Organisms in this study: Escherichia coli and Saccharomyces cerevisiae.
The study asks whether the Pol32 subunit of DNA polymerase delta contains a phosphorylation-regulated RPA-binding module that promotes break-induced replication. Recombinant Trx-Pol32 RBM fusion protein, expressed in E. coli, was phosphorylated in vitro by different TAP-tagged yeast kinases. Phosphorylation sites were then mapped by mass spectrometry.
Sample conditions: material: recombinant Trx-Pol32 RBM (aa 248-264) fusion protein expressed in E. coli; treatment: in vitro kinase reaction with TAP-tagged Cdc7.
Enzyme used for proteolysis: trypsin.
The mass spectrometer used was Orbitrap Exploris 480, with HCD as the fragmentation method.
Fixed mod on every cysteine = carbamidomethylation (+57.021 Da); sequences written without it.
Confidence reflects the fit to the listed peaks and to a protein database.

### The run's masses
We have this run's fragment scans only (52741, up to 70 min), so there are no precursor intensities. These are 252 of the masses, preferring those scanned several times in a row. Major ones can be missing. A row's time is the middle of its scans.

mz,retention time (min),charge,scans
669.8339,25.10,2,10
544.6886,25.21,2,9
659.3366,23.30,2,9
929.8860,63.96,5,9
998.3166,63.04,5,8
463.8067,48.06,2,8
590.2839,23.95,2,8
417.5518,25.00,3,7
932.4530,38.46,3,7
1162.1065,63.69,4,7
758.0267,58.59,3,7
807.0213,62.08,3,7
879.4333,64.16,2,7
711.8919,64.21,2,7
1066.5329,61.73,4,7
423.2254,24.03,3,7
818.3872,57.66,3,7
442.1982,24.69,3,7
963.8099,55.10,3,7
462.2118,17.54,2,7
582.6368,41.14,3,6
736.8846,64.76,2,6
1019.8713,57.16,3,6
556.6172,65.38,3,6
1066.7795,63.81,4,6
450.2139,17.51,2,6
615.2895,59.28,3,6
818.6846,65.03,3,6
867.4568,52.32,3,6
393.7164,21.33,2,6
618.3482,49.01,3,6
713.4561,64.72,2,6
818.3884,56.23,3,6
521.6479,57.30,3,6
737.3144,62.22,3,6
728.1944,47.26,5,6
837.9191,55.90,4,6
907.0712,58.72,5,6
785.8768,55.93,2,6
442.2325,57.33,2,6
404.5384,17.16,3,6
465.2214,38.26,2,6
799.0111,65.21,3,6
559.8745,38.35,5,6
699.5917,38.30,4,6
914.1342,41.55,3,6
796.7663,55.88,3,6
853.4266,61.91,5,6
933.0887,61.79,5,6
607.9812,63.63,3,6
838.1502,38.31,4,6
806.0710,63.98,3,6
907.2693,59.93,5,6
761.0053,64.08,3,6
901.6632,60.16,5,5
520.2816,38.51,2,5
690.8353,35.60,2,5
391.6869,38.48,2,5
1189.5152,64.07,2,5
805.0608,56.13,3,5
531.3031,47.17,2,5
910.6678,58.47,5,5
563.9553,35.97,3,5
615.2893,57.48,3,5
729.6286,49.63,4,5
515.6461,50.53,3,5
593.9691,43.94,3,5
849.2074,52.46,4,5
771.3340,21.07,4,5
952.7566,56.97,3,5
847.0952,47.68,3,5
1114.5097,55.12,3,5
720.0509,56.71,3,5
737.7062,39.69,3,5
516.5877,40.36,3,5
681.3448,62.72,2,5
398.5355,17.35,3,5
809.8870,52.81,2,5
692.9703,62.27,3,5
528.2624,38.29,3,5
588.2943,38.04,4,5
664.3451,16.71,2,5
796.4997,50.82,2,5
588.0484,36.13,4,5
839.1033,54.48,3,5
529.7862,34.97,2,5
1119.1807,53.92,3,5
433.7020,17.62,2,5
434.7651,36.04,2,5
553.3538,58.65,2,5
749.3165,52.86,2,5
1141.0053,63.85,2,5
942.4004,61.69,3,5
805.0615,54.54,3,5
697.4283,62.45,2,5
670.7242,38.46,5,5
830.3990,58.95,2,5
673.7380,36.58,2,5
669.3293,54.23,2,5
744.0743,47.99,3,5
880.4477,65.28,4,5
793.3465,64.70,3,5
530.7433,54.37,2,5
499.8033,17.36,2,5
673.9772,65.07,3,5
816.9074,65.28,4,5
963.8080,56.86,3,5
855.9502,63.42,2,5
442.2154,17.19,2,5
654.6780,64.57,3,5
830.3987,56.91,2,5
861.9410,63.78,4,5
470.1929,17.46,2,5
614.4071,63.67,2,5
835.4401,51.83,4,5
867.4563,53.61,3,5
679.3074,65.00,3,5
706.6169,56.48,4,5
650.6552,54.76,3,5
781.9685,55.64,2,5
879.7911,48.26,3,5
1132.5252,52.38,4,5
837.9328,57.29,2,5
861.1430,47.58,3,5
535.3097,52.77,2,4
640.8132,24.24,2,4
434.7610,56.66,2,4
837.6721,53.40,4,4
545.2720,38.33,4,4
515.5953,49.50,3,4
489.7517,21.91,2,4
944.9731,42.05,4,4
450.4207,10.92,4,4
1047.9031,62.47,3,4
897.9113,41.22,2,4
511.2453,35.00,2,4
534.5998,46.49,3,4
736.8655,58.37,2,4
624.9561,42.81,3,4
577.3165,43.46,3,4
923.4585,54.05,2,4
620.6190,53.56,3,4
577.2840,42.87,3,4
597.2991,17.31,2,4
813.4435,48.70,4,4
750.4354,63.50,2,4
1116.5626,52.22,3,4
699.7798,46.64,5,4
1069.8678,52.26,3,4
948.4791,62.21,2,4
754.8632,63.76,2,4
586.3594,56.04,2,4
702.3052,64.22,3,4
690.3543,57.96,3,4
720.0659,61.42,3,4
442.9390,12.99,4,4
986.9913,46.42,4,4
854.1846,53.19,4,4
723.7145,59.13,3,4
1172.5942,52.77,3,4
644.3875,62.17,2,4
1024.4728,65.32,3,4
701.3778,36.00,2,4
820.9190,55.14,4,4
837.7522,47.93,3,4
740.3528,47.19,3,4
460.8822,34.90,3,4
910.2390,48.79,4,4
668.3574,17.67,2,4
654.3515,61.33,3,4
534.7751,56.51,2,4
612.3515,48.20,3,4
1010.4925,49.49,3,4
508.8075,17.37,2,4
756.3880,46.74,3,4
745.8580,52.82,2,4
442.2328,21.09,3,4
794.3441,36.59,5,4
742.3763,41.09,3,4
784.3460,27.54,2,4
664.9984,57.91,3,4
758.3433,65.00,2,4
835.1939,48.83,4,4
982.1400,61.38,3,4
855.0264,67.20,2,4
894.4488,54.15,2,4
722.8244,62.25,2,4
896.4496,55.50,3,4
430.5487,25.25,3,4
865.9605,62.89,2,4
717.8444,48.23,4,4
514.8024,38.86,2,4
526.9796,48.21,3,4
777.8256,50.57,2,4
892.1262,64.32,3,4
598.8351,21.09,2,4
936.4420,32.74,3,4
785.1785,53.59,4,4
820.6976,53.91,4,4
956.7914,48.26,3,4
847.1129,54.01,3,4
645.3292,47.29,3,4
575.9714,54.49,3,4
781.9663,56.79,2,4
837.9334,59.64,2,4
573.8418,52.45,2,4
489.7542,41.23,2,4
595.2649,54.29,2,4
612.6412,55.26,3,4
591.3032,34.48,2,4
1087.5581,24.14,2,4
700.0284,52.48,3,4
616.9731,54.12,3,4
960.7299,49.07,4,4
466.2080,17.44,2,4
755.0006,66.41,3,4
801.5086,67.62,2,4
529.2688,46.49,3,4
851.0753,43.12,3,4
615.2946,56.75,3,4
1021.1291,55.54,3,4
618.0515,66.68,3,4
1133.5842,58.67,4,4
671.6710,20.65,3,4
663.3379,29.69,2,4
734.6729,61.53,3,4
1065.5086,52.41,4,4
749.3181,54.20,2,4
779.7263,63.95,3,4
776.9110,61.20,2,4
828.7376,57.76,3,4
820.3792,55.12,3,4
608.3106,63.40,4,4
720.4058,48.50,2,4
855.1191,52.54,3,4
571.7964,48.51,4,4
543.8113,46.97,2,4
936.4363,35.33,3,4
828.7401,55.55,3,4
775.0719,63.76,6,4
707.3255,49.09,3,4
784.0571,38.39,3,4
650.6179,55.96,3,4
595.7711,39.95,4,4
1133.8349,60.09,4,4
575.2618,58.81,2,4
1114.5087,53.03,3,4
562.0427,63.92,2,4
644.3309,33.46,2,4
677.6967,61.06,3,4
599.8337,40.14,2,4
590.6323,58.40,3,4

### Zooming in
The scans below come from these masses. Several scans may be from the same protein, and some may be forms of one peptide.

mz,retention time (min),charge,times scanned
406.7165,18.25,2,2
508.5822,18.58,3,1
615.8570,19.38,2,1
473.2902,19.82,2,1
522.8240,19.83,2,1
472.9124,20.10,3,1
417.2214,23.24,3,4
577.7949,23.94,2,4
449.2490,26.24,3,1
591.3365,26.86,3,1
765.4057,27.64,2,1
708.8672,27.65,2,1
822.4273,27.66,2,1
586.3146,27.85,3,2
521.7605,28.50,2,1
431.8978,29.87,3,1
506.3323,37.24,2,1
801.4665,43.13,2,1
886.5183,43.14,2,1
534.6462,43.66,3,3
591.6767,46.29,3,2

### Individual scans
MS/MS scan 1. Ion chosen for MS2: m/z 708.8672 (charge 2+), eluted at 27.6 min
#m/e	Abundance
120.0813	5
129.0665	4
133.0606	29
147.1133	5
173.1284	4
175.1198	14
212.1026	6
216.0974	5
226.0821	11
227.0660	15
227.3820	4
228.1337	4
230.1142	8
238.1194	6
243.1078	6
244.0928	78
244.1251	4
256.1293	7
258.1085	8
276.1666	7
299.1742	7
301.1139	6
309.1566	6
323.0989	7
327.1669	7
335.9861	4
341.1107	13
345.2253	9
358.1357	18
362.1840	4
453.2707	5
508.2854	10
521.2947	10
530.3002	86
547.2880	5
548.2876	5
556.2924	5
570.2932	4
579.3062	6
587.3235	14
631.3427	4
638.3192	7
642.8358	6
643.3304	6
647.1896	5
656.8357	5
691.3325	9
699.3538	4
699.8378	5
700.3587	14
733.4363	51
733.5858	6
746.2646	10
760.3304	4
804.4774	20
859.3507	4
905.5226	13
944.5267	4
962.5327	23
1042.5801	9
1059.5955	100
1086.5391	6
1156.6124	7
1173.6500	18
Best candidate: DQNPGTAPKYGIR
Match confidence: firm, 99%
Other candidates: none
Protein: Thioredoxin 1 (trxA, P0AA27)
Interpreted peaks: {"1059.5955": "y10", "530.3002": "y10++", "244.0928": "b2", "733.4363": "y6", "962.5327": "y9", "804.4774": "y7", "1173.6500": "y11", "358.1357": "b3", "227.0660": "b2-NH3", "700.3587": "prec-NH3++", "175.1198": "y1", "587.3235": "y11++", "341.1107": "b3-NH3", "905.5226": "y8", "226.0821": "b2-H2O", "508.2854": "y4", "521.2947": "y10-H2O++", "345.2253": "y3", "1042.5801": "y10-NH3", "230.1142": "GTA internal", "1156.6124": "y11-NH3", "256.1293": "PGT internal", "327.1669": "PGTA internal", "212.1026": "NP internal", "238.1194": "PGT-H2O internal", "243.1078": "QN internal", "642.8358": "y12-NH3++", "216.0974": "a2", "453.2707": "y8++", "944.5267": "y9-H2O"}

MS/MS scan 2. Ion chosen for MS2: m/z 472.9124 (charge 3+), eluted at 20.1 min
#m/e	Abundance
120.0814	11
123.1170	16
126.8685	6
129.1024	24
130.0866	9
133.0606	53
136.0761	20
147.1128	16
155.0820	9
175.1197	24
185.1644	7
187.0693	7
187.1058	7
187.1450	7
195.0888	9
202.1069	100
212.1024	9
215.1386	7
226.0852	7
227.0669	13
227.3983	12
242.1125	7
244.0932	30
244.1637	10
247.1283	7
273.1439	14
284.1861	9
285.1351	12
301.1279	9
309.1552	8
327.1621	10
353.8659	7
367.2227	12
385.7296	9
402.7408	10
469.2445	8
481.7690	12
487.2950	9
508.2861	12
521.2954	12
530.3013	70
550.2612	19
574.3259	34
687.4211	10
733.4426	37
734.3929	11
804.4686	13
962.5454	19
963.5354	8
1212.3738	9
Same neutral mass as scan 1, in a different charge state, but 8 min earlier. Recurring here: that scan's b2, y1, y4, y6, y7, y9 and y10++.
Best candidate: DQNPGTAPKYGIR
Match confidence: firm, 99%
Other candidates: none
Protein: Thioredoxin 1 (trxA, P0AA27)
Interpreted peaks: {"530.3013": "y10++", "733.4426": "y6", "244.0932": "b2", "175.1197": "y1", "136.0761": "Y immonium", "962.5454": "y9", "804.4686": "y7", "227.0669": "b2-NH3", "508.2861": "y4", "521.2954": "y10-H2O++", "481.7690": "y9++", "367.2227": "y6++", "402.7408": "y7++", "226.0852": "b2-H2O"}

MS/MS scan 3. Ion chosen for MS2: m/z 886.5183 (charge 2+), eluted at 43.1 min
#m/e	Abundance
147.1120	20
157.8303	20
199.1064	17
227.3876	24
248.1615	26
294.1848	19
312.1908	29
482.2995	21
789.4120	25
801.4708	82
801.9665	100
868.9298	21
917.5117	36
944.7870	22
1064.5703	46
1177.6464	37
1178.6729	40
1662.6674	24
Best candidate: GIPTLLLFKNGEVAATK
Match confidence: firm, 99%
Other candidates: none
Protein: Thioredoxin 1 (trxA, P0AA27)
Interpreted peaks: {"801.9665": "y15++ iso1", "801.4708": "y15++", "1064.5703": "y10", "1177.6464": "y11", "917.5117": "y9", "312.1908": "IPT internal", "248.1615": "y2", "789.4120": "y8", "482.2995": "b5", "147.1120": "y1", "294.1848": "IPT-H2O internal", "199.1064": "PT internal"}

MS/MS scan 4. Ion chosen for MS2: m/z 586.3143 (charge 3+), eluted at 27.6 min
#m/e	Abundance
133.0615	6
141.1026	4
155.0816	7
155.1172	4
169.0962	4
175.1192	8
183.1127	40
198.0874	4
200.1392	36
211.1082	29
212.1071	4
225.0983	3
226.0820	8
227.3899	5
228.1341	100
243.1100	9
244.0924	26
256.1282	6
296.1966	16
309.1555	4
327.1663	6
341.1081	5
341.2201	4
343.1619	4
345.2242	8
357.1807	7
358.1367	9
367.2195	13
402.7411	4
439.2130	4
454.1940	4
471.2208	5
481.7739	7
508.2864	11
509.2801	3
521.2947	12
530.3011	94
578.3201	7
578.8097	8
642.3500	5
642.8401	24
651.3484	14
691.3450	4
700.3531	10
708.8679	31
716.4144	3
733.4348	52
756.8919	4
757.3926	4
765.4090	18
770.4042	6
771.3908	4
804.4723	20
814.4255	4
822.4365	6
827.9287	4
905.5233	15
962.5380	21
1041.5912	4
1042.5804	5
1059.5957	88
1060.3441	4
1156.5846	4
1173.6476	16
Compared with scan 1, this peptide measures about 340.20 Da heavier. The peaks in common include that scan's y4, y6, y7, y8, y9, y10, y10++ and y11.
Best candidate: LNIDQNPGTAPKYGIR
Match confidence: firm, 99%
Other candidates: none
Protein: Thioredoxin 1 (trxA, P0AA27)
Interpreted peaks: {"228.1341": "b2", "530.3011": "y10++", "1059.5957": "y10", "733.4348": "y6", "200.1392": "a2", "708.8679": "y13++", "211.1082": "b2-NH3", "244.0924": "DQ internal", "642.8401": "y12-NH3++", "962.5380": "y9", "804.4723": "y7", "765.4090": "y14++", "1173.6476": "y11", "905.5233": "y8", "651.3484": "y12++", "367.2195": "y6++", "521.2947": "y10-H2O++", "508.2864": "y4", "700.3531": "y13-NH3++", "243.1100": "QN internal", "358.1367": "DQN internal", "175.1192": "y1", "345.2242": "y3", "578.8097": "y11-NH3++", "578.3201": "y11-H2O++", "155.0816": "PG internal", "481.7739": "y9++", "327.1663": "PGTA internal", "822.4365": "y15++", "256.1282": "PGT internal", "471.2208": "NIDQ internal", "642.3500": "y12-H2O++", "1042.5804": "y10-NH3", "1041.5912": "y10-H2O", "141.1026": "AP-CO internal", "757.3926": "y14-NH3++ iso1", "439.2130": "b4-NH3", "756.8919": "y14-NH3++", "343.1619": "NID internal", "341.2201": "b3", "402.7411": "y7++", "169.0962": "AP internal", "716.4144": "y6-NH3"}

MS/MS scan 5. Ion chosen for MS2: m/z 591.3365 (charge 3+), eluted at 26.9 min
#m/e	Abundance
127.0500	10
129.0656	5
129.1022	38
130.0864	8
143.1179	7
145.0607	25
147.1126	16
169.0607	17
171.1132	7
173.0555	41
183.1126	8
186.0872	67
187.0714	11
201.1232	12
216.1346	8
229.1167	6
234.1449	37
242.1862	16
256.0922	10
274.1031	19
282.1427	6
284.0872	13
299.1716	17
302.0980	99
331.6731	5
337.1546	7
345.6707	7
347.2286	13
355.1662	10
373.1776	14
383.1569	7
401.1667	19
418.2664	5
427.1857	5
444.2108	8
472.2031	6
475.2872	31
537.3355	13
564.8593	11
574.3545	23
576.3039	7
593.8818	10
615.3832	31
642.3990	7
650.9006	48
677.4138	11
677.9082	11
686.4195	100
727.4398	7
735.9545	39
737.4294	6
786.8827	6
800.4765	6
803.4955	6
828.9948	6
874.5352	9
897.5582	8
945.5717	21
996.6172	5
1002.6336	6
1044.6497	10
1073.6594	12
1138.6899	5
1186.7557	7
Best candidate: N[Deamidated]GEVAATKVGALSKGQLK
Match confidence: good, 90%
Other candidates: none
Protein: Thioredoxin 1 (trxA, P0AA27)
Interpreted peaks: {"686.4195": "y14++", "302.0980": "b3", "186.0872": "GQ internal", "650.9006": "y13++", "173.0555": "b2", "735.9545": "y15++", "129.1022": "y1-H2O", "615.3832": "y12++", "145.0607": "a2", "401.1667": "b4", "274.1031": "a3", "169.0607": "GE-H2O internal", "299.1716": "GQL internal", "147.1126": "y1", "242.1862": "y2-H2O", "284.0872": "b3-H2O", "201.1232": "LS internal", "187.0714": "GE internal", "677.9082": "y14-NH3++", "677.4138": "y14-H2O++", "564.8593": "y11++", "130.0864": "y1-NH3", "183.1126": "LS-H2O internal", "444.2108": "a5", "216.1346": "SK internal", "383.1569": "b4-H2O", "642.3990": "y6-H2O", "727.4398": "y15-NH3++", "143.1179": "VA-CO internal", "171.1132": "VA internal", "472.2031": "b5", "800.4765": "y16++", "229.1167": "EV internal", "129.0656": "GA internal"}

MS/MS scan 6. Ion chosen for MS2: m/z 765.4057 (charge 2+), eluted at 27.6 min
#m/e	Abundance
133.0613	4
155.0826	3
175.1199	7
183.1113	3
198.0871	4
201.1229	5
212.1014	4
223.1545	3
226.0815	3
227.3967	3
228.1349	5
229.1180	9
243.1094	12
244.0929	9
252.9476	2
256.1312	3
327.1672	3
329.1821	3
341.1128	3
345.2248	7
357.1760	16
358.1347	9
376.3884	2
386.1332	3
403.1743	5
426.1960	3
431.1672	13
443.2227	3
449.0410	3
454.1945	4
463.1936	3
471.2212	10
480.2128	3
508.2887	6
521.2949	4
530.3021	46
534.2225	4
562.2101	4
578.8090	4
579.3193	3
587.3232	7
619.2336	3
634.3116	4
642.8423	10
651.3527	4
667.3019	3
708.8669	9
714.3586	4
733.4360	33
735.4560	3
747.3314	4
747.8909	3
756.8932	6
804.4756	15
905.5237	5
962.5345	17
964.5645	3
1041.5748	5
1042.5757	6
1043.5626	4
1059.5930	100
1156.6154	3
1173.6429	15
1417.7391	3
Relative to scan 1, this peptide measures about 113.08 Da heavier. The peaks in common include that scan's y6, y7, y8, y9, y10, y10++, y11 and y11++. Moved by the same mass: that scan's b2 to 357.1760 (b3 here), b3 to 471.2212 (b4 here).
Best candidate: IDQNPGTAPKYGIR
Match confidence: firm, 99%
Other candidates: none
Protein: Thioredoxin 1 (trxA, P0AA27)
Interpreted peaks: {"1059.5930": "y10", "530.3021": "y10++", "733.4360": "y6", "962.5345": "y9", "357.1760": "b3", "804.4756": "y7", "1173.6429": "y11", "243.1094": "QN internal", "642.8423": "y12-NH3++", "471.2212": "b4", "229.1180": "b2", "358.1347": "DQN internal", "244.0929": "DQ internal", "708.8669": "y13++", "345.2248": "y3", "587.3232": "y11++", "175.1199": "y1", "756.8932": "prec-NH3++", "508.2887": "y4", "1042.5757": "y10-NH3", "1041.5748": "y10-H2O", "201.1229": "a2", "905.5237": "y8", "578.8090": "y11-NH3++", "521.2949": "y10-H2O++", "651.3527": "y12++", "454.1945": "b4-NH3", "212.1014": "NP internal", "1156.6154": "y11-NH3", "327.1672": "PGTA internal", "329.1821": "a3", "155.0826": "PG internal", "256.1312": "PGT internal", "443.2227": "a4"}

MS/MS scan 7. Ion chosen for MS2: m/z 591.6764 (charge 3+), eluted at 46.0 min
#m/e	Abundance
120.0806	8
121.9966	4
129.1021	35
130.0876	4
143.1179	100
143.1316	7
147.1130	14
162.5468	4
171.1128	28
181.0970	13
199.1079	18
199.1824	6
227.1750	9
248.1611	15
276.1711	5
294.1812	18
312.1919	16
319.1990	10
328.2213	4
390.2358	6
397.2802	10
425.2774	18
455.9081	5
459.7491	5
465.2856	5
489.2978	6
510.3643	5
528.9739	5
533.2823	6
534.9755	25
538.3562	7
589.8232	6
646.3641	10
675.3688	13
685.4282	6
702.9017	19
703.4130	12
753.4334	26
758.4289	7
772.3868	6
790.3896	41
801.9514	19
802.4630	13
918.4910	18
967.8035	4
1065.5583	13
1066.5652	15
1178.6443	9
Relative to scan 3, this peptide measures about 0.99 Da heavier. Recurring here: that scan's y1 and y2. Shifted by that mass, divided by the ion's charge: scan 3's y8 to 790.3896, y9 to 918.4910, y10 to 1065.5583, y11 to 1178.6443, y15++ to 801.9514.
Best candidate: GIPTLLLFKN[Deamidated]GEVAATK
Match confidence: firm, 99%
Other candidates: none
Protein: Thioredoxin 1 (trxA, P0AA27)
Interpreted peaks: {"143.1179": "a2", "790.3896": "y8", "129.1021": "y1-H2O", "171.1128": "b2", "753.4334": "y14++", "534.9755": "y15+++", "801.9514": "y15++", "702.9017": "y13++", "199.1079": "PT internal", "918.4910": "y9", "425.2774": "IPTL internal", "294.1812": "IPT-H2O internal", "312.1919": "IPT internal", "248.1611": "y2", "1066.5652": "y10 iso1", "147.1130": "y1", "1065.5583": "y10", "181.0970": "PT-H2O internal", "675.3688": "y7", "646.3641": "y12++", "319.1990": "y3", "227.1750": "LL internal", "1178.6443": "y11", "120.0806": "F immonium", "538.3562": "PTLLL internal", "685.4282": "PTLLLF internal", "199.1824": "LL-CO internal", "589.8232": "y11++", "489.2978": "y5", "390.2358": "y4", "533.2823": "y10++", "772.3868": "y8-H2O", "459.7491": "y9++", "276.1711": "FK internal", "130.0876": "y1-NH3", "328.2213": "TLL internal"}

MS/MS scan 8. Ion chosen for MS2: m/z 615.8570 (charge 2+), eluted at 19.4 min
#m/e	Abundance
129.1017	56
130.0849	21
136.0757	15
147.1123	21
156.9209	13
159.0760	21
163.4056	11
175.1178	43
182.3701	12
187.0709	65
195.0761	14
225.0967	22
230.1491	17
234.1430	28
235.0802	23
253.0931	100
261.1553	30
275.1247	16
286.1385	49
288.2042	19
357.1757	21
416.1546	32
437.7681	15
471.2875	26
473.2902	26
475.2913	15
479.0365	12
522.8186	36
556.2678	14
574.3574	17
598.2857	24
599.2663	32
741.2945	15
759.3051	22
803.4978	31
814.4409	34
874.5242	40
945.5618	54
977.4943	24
Best candidate: GEVAATKVGALSK
Match confidence: firm, 99%
Other candidates: none
Protein: Thioredoxin 1 (trxA, P0AA27)
Interpreted peaks: {"187.0709": "b2", "129.1017": "y1-H2O", "945.5618": "y10", "286.1385": "b3", "874.5242": "y9", "522.8186": "y11++", "803.4978": "y8", "234.1430": "y2", "473.2902": "y10++", "130.0849": "y1-NH3", "147.1123": "y1", "357.1757": "b4", "159.0760": "a2", "574.3574": "y6", "230.1491": "TK internal", "475.2913": "y5", "437.7681": "y9++"}

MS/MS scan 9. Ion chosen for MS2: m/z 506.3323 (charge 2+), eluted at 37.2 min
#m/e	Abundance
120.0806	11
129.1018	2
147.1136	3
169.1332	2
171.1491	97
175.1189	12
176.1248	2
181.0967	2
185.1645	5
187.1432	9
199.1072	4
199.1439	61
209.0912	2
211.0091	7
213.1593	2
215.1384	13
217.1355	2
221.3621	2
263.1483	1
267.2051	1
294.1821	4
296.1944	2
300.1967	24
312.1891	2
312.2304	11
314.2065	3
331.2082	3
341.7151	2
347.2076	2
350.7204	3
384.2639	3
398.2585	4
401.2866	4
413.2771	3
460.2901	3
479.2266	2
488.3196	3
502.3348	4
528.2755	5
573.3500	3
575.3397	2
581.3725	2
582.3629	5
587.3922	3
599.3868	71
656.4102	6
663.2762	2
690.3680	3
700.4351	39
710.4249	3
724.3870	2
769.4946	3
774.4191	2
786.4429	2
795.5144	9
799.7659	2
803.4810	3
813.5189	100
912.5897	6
Best candidate: VVLTPTILR
Match confidence: firm, 99%
Other candidates: none
Protein: Fructose-bisphosphate aldolase class 2 (fbaA, P0AB72)
Interpreted peaks: {"813.5189": "y7", "171.1491": "a2", "599.3868": "y5", "199.1439": "b2", "700.4351": "y6", "300.1967": "y5++", "215.1384": "LT internal", "175.1189": "y1", "312.2304": "b3", "795.5144": "y7-H2O", "187.1432": "LT-CO internal", "912.5897": "y8", "582.3629": "y5-NH3", "185.1645": "VL-CO internal", "199.1072": "TP internal", "401.2866": "y3", "398.2585": "y7-H2O++", "502.3348": "y4", "294.1821": "LTP-H2O internal", "413.2771": "b4", "384.2639": "y3-NH3", "350.7204": "y6++", "314.2065": "VLT internal", "296.1944": "VLT-H2O internal", "213.1593": "VL internal", "581.3725": "y5-H2O", "181.0967": "TP-H2O internal", "312.1891": "LTP internal", "341.7151": "y6-H2O++"}

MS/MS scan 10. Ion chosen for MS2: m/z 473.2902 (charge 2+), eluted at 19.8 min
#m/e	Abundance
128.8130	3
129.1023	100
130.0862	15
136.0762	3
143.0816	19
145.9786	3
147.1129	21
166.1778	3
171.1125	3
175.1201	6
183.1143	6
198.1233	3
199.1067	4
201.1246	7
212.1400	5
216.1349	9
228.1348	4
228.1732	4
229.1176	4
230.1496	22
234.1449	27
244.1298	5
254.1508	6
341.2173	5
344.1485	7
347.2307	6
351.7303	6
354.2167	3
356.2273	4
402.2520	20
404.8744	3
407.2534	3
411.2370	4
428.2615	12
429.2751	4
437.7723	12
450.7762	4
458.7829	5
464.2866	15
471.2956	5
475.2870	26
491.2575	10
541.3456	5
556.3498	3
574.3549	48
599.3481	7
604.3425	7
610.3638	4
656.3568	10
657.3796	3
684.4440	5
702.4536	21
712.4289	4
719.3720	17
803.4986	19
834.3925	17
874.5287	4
Against scan 8, the neutral mass is about 285.13 Da lighter. Recurring here: that scan's y1, y2, y5, y6, y8, y9 and y9++.
Best candidate: AATKVGALSK
Match confidence: firm, 99%
Other candidates: none
Protein: Thioredoxin 1 (trxA, P0AA27)
Interpreted peaks: {"129.1023": "y1-H2O", "574.3549": "y6", "234.1449": "y2", "475.2870": "y5", "230.1496": "TK internal", "147.1129": "y1", "702.4536": "y7", "402.2520": "y8++", "803.4986": "y8", "143.0816": "b2", "130.0862": "y1-NH3", "464.2866": "prec-H2O++", "437.7723": "y9++", "216.1349": "a3", "201.1246": "LS internal", "599.3481": "b7", "347.2307": "y3", "351.7303": "y7++", "183.1143": "LS-H2O internal", "341.2173": "VGAL internal", "244.1298": "b3", "684.4440": "y7-H2O", "471.2956": "b5", "212.1400": "TK-H2O internal", "712.4289": "b8", "228.1348": "VGA internal", "874.5287": "y9", "356.2273": "KVGA internal", "556.3498": "y6-H2O", "354.2167": "b4-H2O"}

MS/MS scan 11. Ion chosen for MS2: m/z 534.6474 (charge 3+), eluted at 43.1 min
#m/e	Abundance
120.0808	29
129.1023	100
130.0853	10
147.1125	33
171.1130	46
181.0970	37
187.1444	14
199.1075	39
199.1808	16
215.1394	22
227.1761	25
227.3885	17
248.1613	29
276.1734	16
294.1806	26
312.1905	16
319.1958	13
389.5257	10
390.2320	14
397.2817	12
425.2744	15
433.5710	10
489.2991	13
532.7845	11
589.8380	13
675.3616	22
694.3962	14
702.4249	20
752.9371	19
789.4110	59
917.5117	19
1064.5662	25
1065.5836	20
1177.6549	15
Relative to scan 3, the neutral mass is about 170.10 Da lighter. The peaks in common include scan 3's y1, y2, y8, y9, y10 and y11. Moved by the same mass: that scan's b5 to 312.1905 (b3 here).
Best candidate: PTLLLFKNGEVAATK
Match confidence: firm, 99%
Other candidates: none
Protein: Thioredoxin 1 (trxA, P0AA27)
Interpreted peaks: {"129.1023": "y1-H2O", "789.4110": "y8", "171.1130": "a2", "199.1075": "b2", "181.0970": "b2-H2O", "147.1125": "y1", "248.1613": "y2", "120.0808": "F immonium", "294.1806": "b3-H2O", "227.1761": "LL internal", "1064.5662": "y10", "215.1394": "TL internal", "675.3616": "y7", "702.4249": "y13++", "917.5117": "y9", "752.9371": "y14++", "312.1905": "b3", "199.1808": "LL-CO internal", "1177.6549": "y11", "425.2744": "b4", "390.2320": "y4", "187.1444": "TL-CO internal", "319.1958": "y3", "489.2991": "y5", "397.2817": "a4", "532.7845": "y10++", "130.0853": "y1-NH3"}

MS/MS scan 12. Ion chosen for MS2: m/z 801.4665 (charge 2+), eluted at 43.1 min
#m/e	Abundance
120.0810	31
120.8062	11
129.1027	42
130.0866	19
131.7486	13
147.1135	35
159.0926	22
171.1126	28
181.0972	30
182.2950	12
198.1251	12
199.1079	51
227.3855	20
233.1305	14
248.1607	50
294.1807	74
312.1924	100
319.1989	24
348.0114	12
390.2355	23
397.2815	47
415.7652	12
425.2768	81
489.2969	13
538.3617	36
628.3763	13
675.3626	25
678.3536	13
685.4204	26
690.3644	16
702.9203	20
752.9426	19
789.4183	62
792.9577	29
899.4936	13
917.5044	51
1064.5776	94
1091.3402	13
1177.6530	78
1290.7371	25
Same neutral mass as scan 11, at another charge and at about the same time. Recurring here: scan 11's y4, y5, y7, y8, y9, y10, y11 and y14++.
Best candidate: PTLLLFKNGEVAATK
Match confidence: firm, 99%
Other candidates: none
Protein: Thioredoxin 1 (trxA, P0AA27)
Interpreted peaks: {"312.1924": "b3", "1064.5776": "y10", "425.2768": "b4", "1177.6530": "y11", "294.1807": "b3-H2O", "789.4183": "y8", "199.1079": "b2", "917.5044": "y9", "248.1607": "y2", "397.2815": "a4", "129.1027": "y1-H2O", "538.3617": "b5", "147.1135": "y1", "120.0810": "F immonium", "181.0972": "b2-H2O", "792.9577": "prec-NH3++", "171.1126": "a2", "685.4204": "b6", "675.3626": "y7", "1290.7371": "y12", "319.1989": "y3", "390.2355": "y4", "130.0866": "y1-NH3", "752.9426": "y14++", "899.4936": "y9-H2O", "489.2969": "y5"}

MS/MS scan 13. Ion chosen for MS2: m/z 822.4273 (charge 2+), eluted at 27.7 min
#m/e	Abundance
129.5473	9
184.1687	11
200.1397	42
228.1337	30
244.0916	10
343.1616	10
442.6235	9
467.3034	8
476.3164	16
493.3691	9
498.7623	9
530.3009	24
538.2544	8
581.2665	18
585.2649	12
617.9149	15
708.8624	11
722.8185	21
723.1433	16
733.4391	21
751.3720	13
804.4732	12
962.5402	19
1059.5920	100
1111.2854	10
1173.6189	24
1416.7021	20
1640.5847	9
Compared with scan 4, the neutral mass is about 113.08 Da lighter. Recurring here: that scan's y6, y7, y9, y10, y10++ and y13++. Moved by the same mass: that scan's b3 to 228.1337 (b2 here).
Best candidate: NIDQNPGTAPKYGIR
Match confidence: firm, 99%
Other candidates: none
Protein: Thioredoxin 1 (trxA, P0AA27)
Interpreted peaks: {"1059.5920": "y10", "200.1397": "a2", "228.1337": "b2", "530.3009": "y10++", "1173.6189": "y11", "733.4391": "y6", "1416.7021": "y13", "962.5402": "y9", "585.2649": "b5", "804.4732": "y7", "708.8624": "y13++", "244.0916": "DQ internal", "343.1616": "b3"}

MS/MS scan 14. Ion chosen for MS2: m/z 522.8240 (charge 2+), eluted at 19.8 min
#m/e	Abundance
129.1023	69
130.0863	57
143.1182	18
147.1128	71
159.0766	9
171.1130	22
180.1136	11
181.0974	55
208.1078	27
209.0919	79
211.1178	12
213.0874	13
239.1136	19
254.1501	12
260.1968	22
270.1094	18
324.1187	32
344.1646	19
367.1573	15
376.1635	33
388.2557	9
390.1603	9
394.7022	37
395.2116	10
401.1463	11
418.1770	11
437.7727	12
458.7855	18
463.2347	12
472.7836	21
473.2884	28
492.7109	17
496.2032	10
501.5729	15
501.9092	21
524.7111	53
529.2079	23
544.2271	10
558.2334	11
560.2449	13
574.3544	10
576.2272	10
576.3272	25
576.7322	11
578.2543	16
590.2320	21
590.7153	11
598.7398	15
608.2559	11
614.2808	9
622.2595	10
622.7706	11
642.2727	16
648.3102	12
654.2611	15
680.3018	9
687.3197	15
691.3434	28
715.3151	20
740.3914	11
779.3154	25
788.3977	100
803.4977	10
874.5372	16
Against scan 10, this peptide measures about 99.07 Da heavier. Shared peaks include scan 10's y1, y6, y8, y9 and y9++.
Best candidate: VAATKVGALSK
Match confidence: firm, 98%
Other candidates: none
Protein: Thioredoxin 1 (trxA, P0AA27)
Interpreted peaks: {"147.1128": "y1", "129.1023": "y1-H2O", "130.0863": "y1-NH3", "473.2884": "y10++", "171.1130": "b2", "143.1182": "a2", "874.5372": "y9", "437.7727": "y9++", "574.3544": "y6", "803.4977": "y8"}

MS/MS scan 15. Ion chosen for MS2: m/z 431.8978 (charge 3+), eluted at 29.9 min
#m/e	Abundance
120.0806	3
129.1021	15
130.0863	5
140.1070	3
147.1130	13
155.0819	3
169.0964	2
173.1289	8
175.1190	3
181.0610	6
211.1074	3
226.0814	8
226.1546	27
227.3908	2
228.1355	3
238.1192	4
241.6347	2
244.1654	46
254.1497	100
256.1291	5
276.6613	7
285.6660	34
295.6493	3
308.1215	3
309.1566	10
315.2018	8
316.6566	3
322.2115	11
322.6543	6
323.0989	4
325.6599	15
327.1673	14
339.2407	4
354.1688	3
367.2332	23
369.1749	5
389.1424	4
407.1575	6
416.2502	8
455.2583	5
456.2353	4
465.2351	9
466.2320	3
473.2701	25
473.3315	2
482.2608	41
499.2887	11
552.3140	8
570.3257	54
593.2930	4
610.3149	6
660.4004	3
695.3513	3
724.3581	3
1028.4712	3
Best candidate: [Delta:H(2)C(2)]-LNIDQNPGTAPK
Match confidence: good, 90%
Other candidates: none
Protein: Thioredoxin 1 (trxA, P0AA27)
Interpreted peaks: {"254.1497": "b2", "570.3257": "y6", "244.1654": "y2", "482.2608": "b4", "285.6660": "y6++", "226.1546": "a2", "473.2701": "y5", "367.2332": "b3", "129.1021": "y1-H2O", "327.1673": "PGTA internal", "147.1130": "y1", "465.2351": "b4-NH3", "552.3140": "y6-H2O", "315.2018": "y3", "416.2502": "y4", "276.6613": "y6-H2O++", "610.3149": "b5", "130.0863": "y1-NH3", "256.1291": "PGT internal", "455.2583": "y5-H2O", "339.2407": "a3", "593.2930": "b5-NH3", "238.1192": "PGT-H2O internal", "228.1355": "y5-H2O++", "724.3581": "b6", "155.0819": "PG internal", "140.1070": "b1", "169.0964": "AP internal"}

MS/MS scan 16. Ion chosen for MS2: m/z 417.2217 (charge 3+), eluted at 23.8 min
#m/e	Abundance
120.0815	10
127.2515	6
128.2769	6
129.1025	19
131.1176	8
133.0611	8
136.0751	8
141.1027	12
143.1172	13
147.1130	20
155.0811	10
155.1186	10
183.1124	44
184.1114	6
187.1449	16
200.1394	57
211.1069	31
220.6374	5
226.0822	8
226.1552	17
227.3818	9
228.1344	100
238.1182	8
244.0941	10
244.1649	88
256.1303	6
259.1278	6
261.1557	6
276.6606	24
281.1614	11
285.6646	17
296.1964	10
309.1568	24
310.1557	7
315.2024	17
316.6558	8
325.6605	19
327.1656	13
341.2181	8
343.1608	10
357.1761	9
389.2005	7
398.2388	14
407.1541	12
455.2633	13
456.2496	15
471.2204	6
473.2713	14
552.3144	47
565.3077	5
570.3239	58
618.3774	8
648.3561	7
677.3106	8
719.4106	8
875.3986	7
Best candidate: no confident match

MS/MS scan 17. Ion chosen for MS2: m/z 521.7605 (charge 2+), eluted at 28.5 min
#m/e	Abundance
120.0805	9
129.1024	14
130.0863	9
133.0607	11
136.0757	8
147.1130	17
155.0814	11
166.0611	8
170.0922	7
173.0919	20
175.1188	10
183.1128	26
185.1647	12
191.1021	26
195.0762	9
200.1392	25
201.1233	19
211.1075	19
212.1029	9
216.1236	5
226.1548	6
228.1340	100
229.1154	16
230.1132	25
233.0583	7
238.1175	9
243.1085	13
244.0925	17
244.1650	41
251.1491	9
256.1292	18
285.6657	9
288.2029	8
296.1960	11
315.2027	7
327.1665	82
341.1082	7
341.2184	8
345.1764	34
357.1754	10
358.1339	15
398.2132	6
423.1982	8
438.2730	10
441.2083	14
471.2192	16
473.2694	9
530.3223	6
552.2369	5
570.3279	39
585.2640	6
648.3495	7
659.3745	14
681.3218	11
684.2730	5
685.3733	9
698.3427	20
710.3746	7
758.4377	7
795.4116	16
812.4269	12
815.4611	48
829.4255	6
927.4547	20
Compared with scan 4, the neutral mass is about 714.41 Da lighter. Recurring here: that scan's b2 and b3. Moved by the same mass: that scan's y8 to 191.1021 (y2 here), y10 to 345.1764 (y4 here).
Best candidate: LNIDQNPGTA
Match confidence: firm, 99%
Other candidates: none
Protein: Thioredoxin 1 (trxA, P0AA27)
Interpreted peaks: {"228.1340": "b2", "327.1665": "y4-H2O", "345.1764": "y4", "191.1021": "y2", "200.1392": "a2", "230.1132": "y3-H2O", "698.3427": "b6", "173.0919": "y2-H2O", "211.1075": "b2-NH3", "256.1292": "PGT internal", "471.2192": "NIDQ internal", "358.1339": "DQN internal", "441.2083": "y5-H2O", "681.3218": "b6-NH3", "357.1754": "IDQ internal", "238.1175": "PGT-H2O internal", "341.2184": "b3"}

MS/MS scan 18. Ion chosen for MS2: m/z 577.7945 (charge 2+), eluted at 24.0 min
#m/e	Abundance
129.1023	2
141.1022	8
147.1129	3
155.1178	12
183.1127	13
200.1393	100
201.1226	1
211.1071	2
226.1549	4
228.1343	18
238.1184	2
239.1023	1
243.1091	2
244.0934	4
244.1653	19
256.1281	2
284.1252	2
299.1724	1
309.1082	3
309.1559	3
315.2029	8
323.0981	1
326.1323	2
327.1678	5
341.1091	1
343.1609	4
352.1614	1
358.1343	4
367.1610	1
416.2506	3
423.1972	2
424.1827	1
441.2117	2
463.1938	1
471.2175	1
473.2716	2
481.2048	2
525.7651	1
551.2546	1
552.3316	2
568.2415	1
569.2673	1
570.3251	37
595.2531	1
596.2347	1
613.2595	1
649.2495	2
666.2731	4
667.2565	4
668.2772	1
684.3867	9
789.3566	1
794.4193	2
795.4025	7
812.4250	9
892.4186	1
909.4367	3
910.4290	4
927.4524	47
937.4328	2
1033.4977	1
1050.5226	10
Relative to scan 13, the neutral mass is about 489.27 Da lighter. The peaks in common include scan 13's b2 and b3. Shifted by that mass: that scan's y7 to 315.2029 (y3 here), y9 to 473.2716 (y5 here), y10 to 570.3251 (y6 here), y13 to 927.4524 (y9 here).
Best candidate: NIDQNPGTAPK
Match confidence: firm, 99%
Other candidates: none
Protein: Thioredoxin 1 (trxA, P0AA27)
Interpreted peaks: {"200.1393": "a2", "927.4524": "y9", "570.3251": "y6", "244.1653": "y2", "228.1343": "b2", "812.4250": "y8", "315.2029": "y3", "795.4025": "y8-NH3", "327.1678": "PGTA internal", "910.4290": "y9-NH3", "244.0934": "DQ internal", "343.1609": "b3", "226.1549": "y2-H2O", "358.1343": "DQN internal", "909.4367": "y9-H2O", "416.2506": "y4", "147.1129": "y1", "256.1281": "PGT internal", "326.1323": "b3-NH3", "211.1071": "b2-NH3", "473.2716": "y5", "243.1091": "QN internal", "238.1184": "PGT-H2O internal", "794.4193": "y8-H2O", "129.1023": "y1-H2O", "471.2175": "b4", "568.2415": "b5-NH3"}

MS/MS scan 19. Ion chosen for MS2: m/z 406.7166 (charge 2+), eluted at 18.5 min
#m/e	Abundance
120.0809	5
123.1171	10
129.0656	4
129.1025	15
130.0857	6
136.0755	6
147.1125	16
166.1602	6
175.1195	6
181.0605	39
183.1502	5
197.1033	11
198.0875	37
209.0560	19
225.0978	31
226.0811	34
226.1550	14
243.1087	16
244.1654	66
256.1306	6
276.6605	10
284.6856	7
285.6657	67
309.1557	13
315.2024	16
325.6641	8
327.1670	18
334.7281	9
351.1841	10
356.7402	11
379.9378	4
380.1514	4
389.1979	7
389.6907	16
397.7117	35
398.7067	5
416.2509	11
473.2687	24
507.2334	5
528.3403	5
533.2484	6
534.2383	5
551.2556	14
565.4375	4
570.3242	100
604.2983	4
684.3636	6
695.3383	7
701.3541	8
Compared with scan 18, this peptide measures about 342.16 Da lighter. Recurring here: that scan's y1, y2, y3, y4, y5 and y6.
Best candidate: QNPGTAPK
Match confidence: firm, 99%
Other candidates: none
Protein: Thioredoxin 1 (trxA, P0AA27)
Interpreted peaks: {"570.3242": "y6", "285.6657": "y6++", "244.1654": "y2", "397.7117": "prec-H2O++", "226.0811": "b2-NH3", "225.0978": "b2-H2O", "473.2687": "y5", "327.1670": "PGTA internal", "243.1087": "b2", "315.2024": "y3", "147.1125": "y1", "129.1025": "y1-H2O", "551.2556": "b6-H2O", "226.1550": "y2-H2O", "416.2509": "y4", "276.6605": "y6-H2O++", "256.1306": "PGT internal", "684.3636": "y7", "130.0857": "y1-NH3"}

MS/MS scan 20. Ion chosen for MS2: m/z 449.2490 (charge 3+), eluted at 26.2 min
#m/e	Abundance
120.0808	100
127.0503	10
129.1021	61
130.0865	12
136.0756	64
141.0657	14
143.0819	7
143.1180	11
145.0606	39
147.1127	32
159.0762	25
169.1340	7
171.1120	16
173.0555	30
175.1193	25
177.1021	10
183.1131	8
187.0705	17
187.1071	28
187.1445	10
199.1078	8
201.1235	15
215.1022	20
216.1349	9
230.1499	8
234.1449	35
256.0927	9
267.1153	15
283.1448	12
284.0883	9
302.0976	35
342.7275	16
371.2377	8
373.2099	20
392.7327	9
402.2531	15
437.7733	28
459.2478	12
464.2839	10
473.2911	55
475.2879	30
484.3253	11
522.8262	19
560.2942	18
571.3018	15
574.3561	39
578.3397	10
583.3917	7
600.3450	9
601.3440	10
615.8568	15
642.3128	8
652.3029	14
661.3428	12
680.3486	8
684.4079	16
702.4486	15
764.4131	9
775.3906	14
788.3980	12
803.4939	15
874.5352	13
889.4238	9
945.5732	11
Compared with scan 5, this peptide measures about 426.26 Da lighter. The peaks in common include scan 5's b2, b3 and y1. Moved by the same mass, divided by the ion's charge: that scan's y12++ to 402.2531 (y8++ here), y13++ to 437.7733 (y9++ here), y14++ to 473.2911 (y10++ here), y15++ to 522.8262 (y11++ here).
Best candidate: N[Deamidated]GEVAATKVGALSK
Match confidence: firm, 99%
Other candidates: none
Protein: Thioredoxin 1 (trxA, P0AA27)
Interpreted peaks: {"129.1021": "y1-H2O", "473.2911": "y10++", "574.3561": "y6", "145.0606": "a2", "234.1449": "y2", "302.0976": "b3", "147.1127": "y1", "173.0555": "b2", "475.2879": "y5", "437.7733": "y9++", "159.0762": "GE-CO internal", "522.8262": "y11++", "187.0705": "GE internal", "342.7275": "y7-H2O++", "171.1120": "VA internal", "803.4939": "y8", "201.1235": "y4-NH3++", "702.4486": "y7", "402.2531": "y8++", "615.8568": "y13++", "874.5352": "y9", "130.0865": "y1-NH3", "945.5732": "y10", "143.1180": "VA-CO internal", "578.3397": "y12-H2O++", "464.2839": "y10-H2O++", "216.1349": "y2-H2O", "284.0883": "b3-H2O", "230.1499": "TK internal", "143.0819": "AA internal"}

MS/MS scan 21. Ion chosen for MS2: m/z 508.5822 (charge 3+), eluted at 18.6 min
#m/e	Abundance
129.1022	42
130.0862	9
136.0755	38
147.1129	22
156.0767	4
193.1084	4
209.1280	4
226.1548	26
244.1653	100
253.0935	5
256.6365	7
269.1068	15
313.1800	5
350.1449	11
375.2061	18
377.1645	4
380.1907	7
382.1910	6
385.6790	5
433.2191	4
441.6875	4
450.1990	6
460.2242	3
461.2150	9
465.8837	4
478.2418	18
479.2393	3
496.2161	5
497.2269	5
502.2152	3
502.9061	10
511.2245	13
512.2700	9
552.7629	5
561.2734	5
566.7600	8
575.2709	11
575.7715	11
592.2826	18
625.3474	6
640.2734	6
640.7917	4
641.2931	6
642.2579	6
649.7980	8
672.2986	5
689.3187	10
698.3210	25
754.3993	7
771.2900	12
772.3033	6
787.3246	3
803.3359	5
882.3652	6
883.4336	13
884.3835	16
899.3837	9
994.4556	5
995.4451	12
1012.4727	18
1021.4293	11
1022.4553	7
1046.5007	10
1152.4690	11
Best candidate: KPDHYEEIHMPK
Match confidence: firm, 99%
Other candidates: none
Protein: Cytochrome bo(3) ubiquinol oxidase subunit 1 (cyoB, P0ABJ0)
Interpreted peaks: {"244.1653": "y2", "129.1022": "y1-H2O", "136.0755": "Y immonium", "226.1548": "b2", "698.3210": "y11++", "147.1129": "y1", "375.2061": "y3", "592.2826": "y9++", "1012.4727": "b8", "478.2418": "b4", "269.1068": "HM internal", "883.4336": "y7", "995.4451": "b8-NH3", "771.2900": "PDHYEE internal", "575.7715": "b9++ iso1", "575.2709": "b9++", "350.1449": "PDH internal", "689.3187": "b11++", "1046.5007": "y8", "502.9061": "prec-NH3+++", "130.0862": "y1-NH3", "461.2150": "b4-NH3", "512.2700": "y4", "899.3837": "b7", "566.7600": "b9-NH3++", "649.7980": "y10++", "754.3993": "y6", "380.1907": "EIH internal", "256.6365": "y4++", "625.3474": "y5", "641.2931": "b10++ iso1", "382.1910": "IHM internal", "882.3652": "b7-NH3", "450.1990": "b7++", "994.4556": "b8-H2O", "253.0935": "DH internal", "385.6790": "b6++", "313.1800": "y5++", "640.7917": "b10++", "377.1645": "b6-NH3++", "441.6875": "b7-NH3++", "209.1280": "b2-NH3", "433.2191": "y7-H2O++", "465.8837": "y11+++", "460.2242": "b4-H2O"}

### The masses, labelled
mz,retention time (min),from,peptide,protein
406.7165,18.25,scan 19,QNPGTAPK,trxA
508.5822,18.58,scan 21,KPDHYEEIHMPK,cyoB
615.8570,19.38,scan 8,GEVAATKVGALSK,trxA
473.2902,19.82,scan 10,AATKVGALSK,trxA
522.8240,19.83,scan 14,VAATKVGALSK,trxA
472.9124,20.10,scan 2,DQNPGTAPKYGIR,trxA
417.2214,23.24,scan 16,no label,-
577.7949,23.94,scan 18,NIDQNPGTAPK,trxA
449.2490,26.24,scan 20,N[Deamidated]GEVAATKVGALSK,trxA
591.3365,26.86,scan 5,N[Deamidated]GEVAATKVGALSKGQLK,trxA
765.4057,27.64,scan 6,IDQNPGTAPKYGIR,trxA
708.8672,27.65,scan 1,DQNPGTAPKYGIR,trxA
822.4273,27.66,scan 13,NIDQNPGTAPKYGIR,trxA
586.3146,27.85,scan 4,LNIDQNPGTAPKYGIR,trxA
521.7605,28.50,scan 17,LNIDQNPGTA,trxA
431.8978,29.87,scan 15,[Delta:H(2)C(2)]-LNIDQNPGTAPK,trxA
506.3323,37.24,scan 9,VVLTPTILR,fbaA
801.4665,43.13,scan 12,PTLLLFKNGEVAATK,trxA
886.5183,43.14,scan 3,GIPTLLLFKNGEVAATK,trxA
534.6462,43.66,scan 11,PTLLLFKNGEVAATK,trxA
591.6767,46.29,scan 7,GIPTLLLFKN[Deamidated]GEVAATK,trxA

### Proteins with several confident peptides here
- Scans 1, 2, 3, 4, 5, 6, 7, 8, 10, 11, 12, 13, 14, 15, 17, 18, 19 and 20: 15 peptides of Thioredoxin 1 (trxA, P0AA27). These scans cover residues 59-101 of its 109 residues.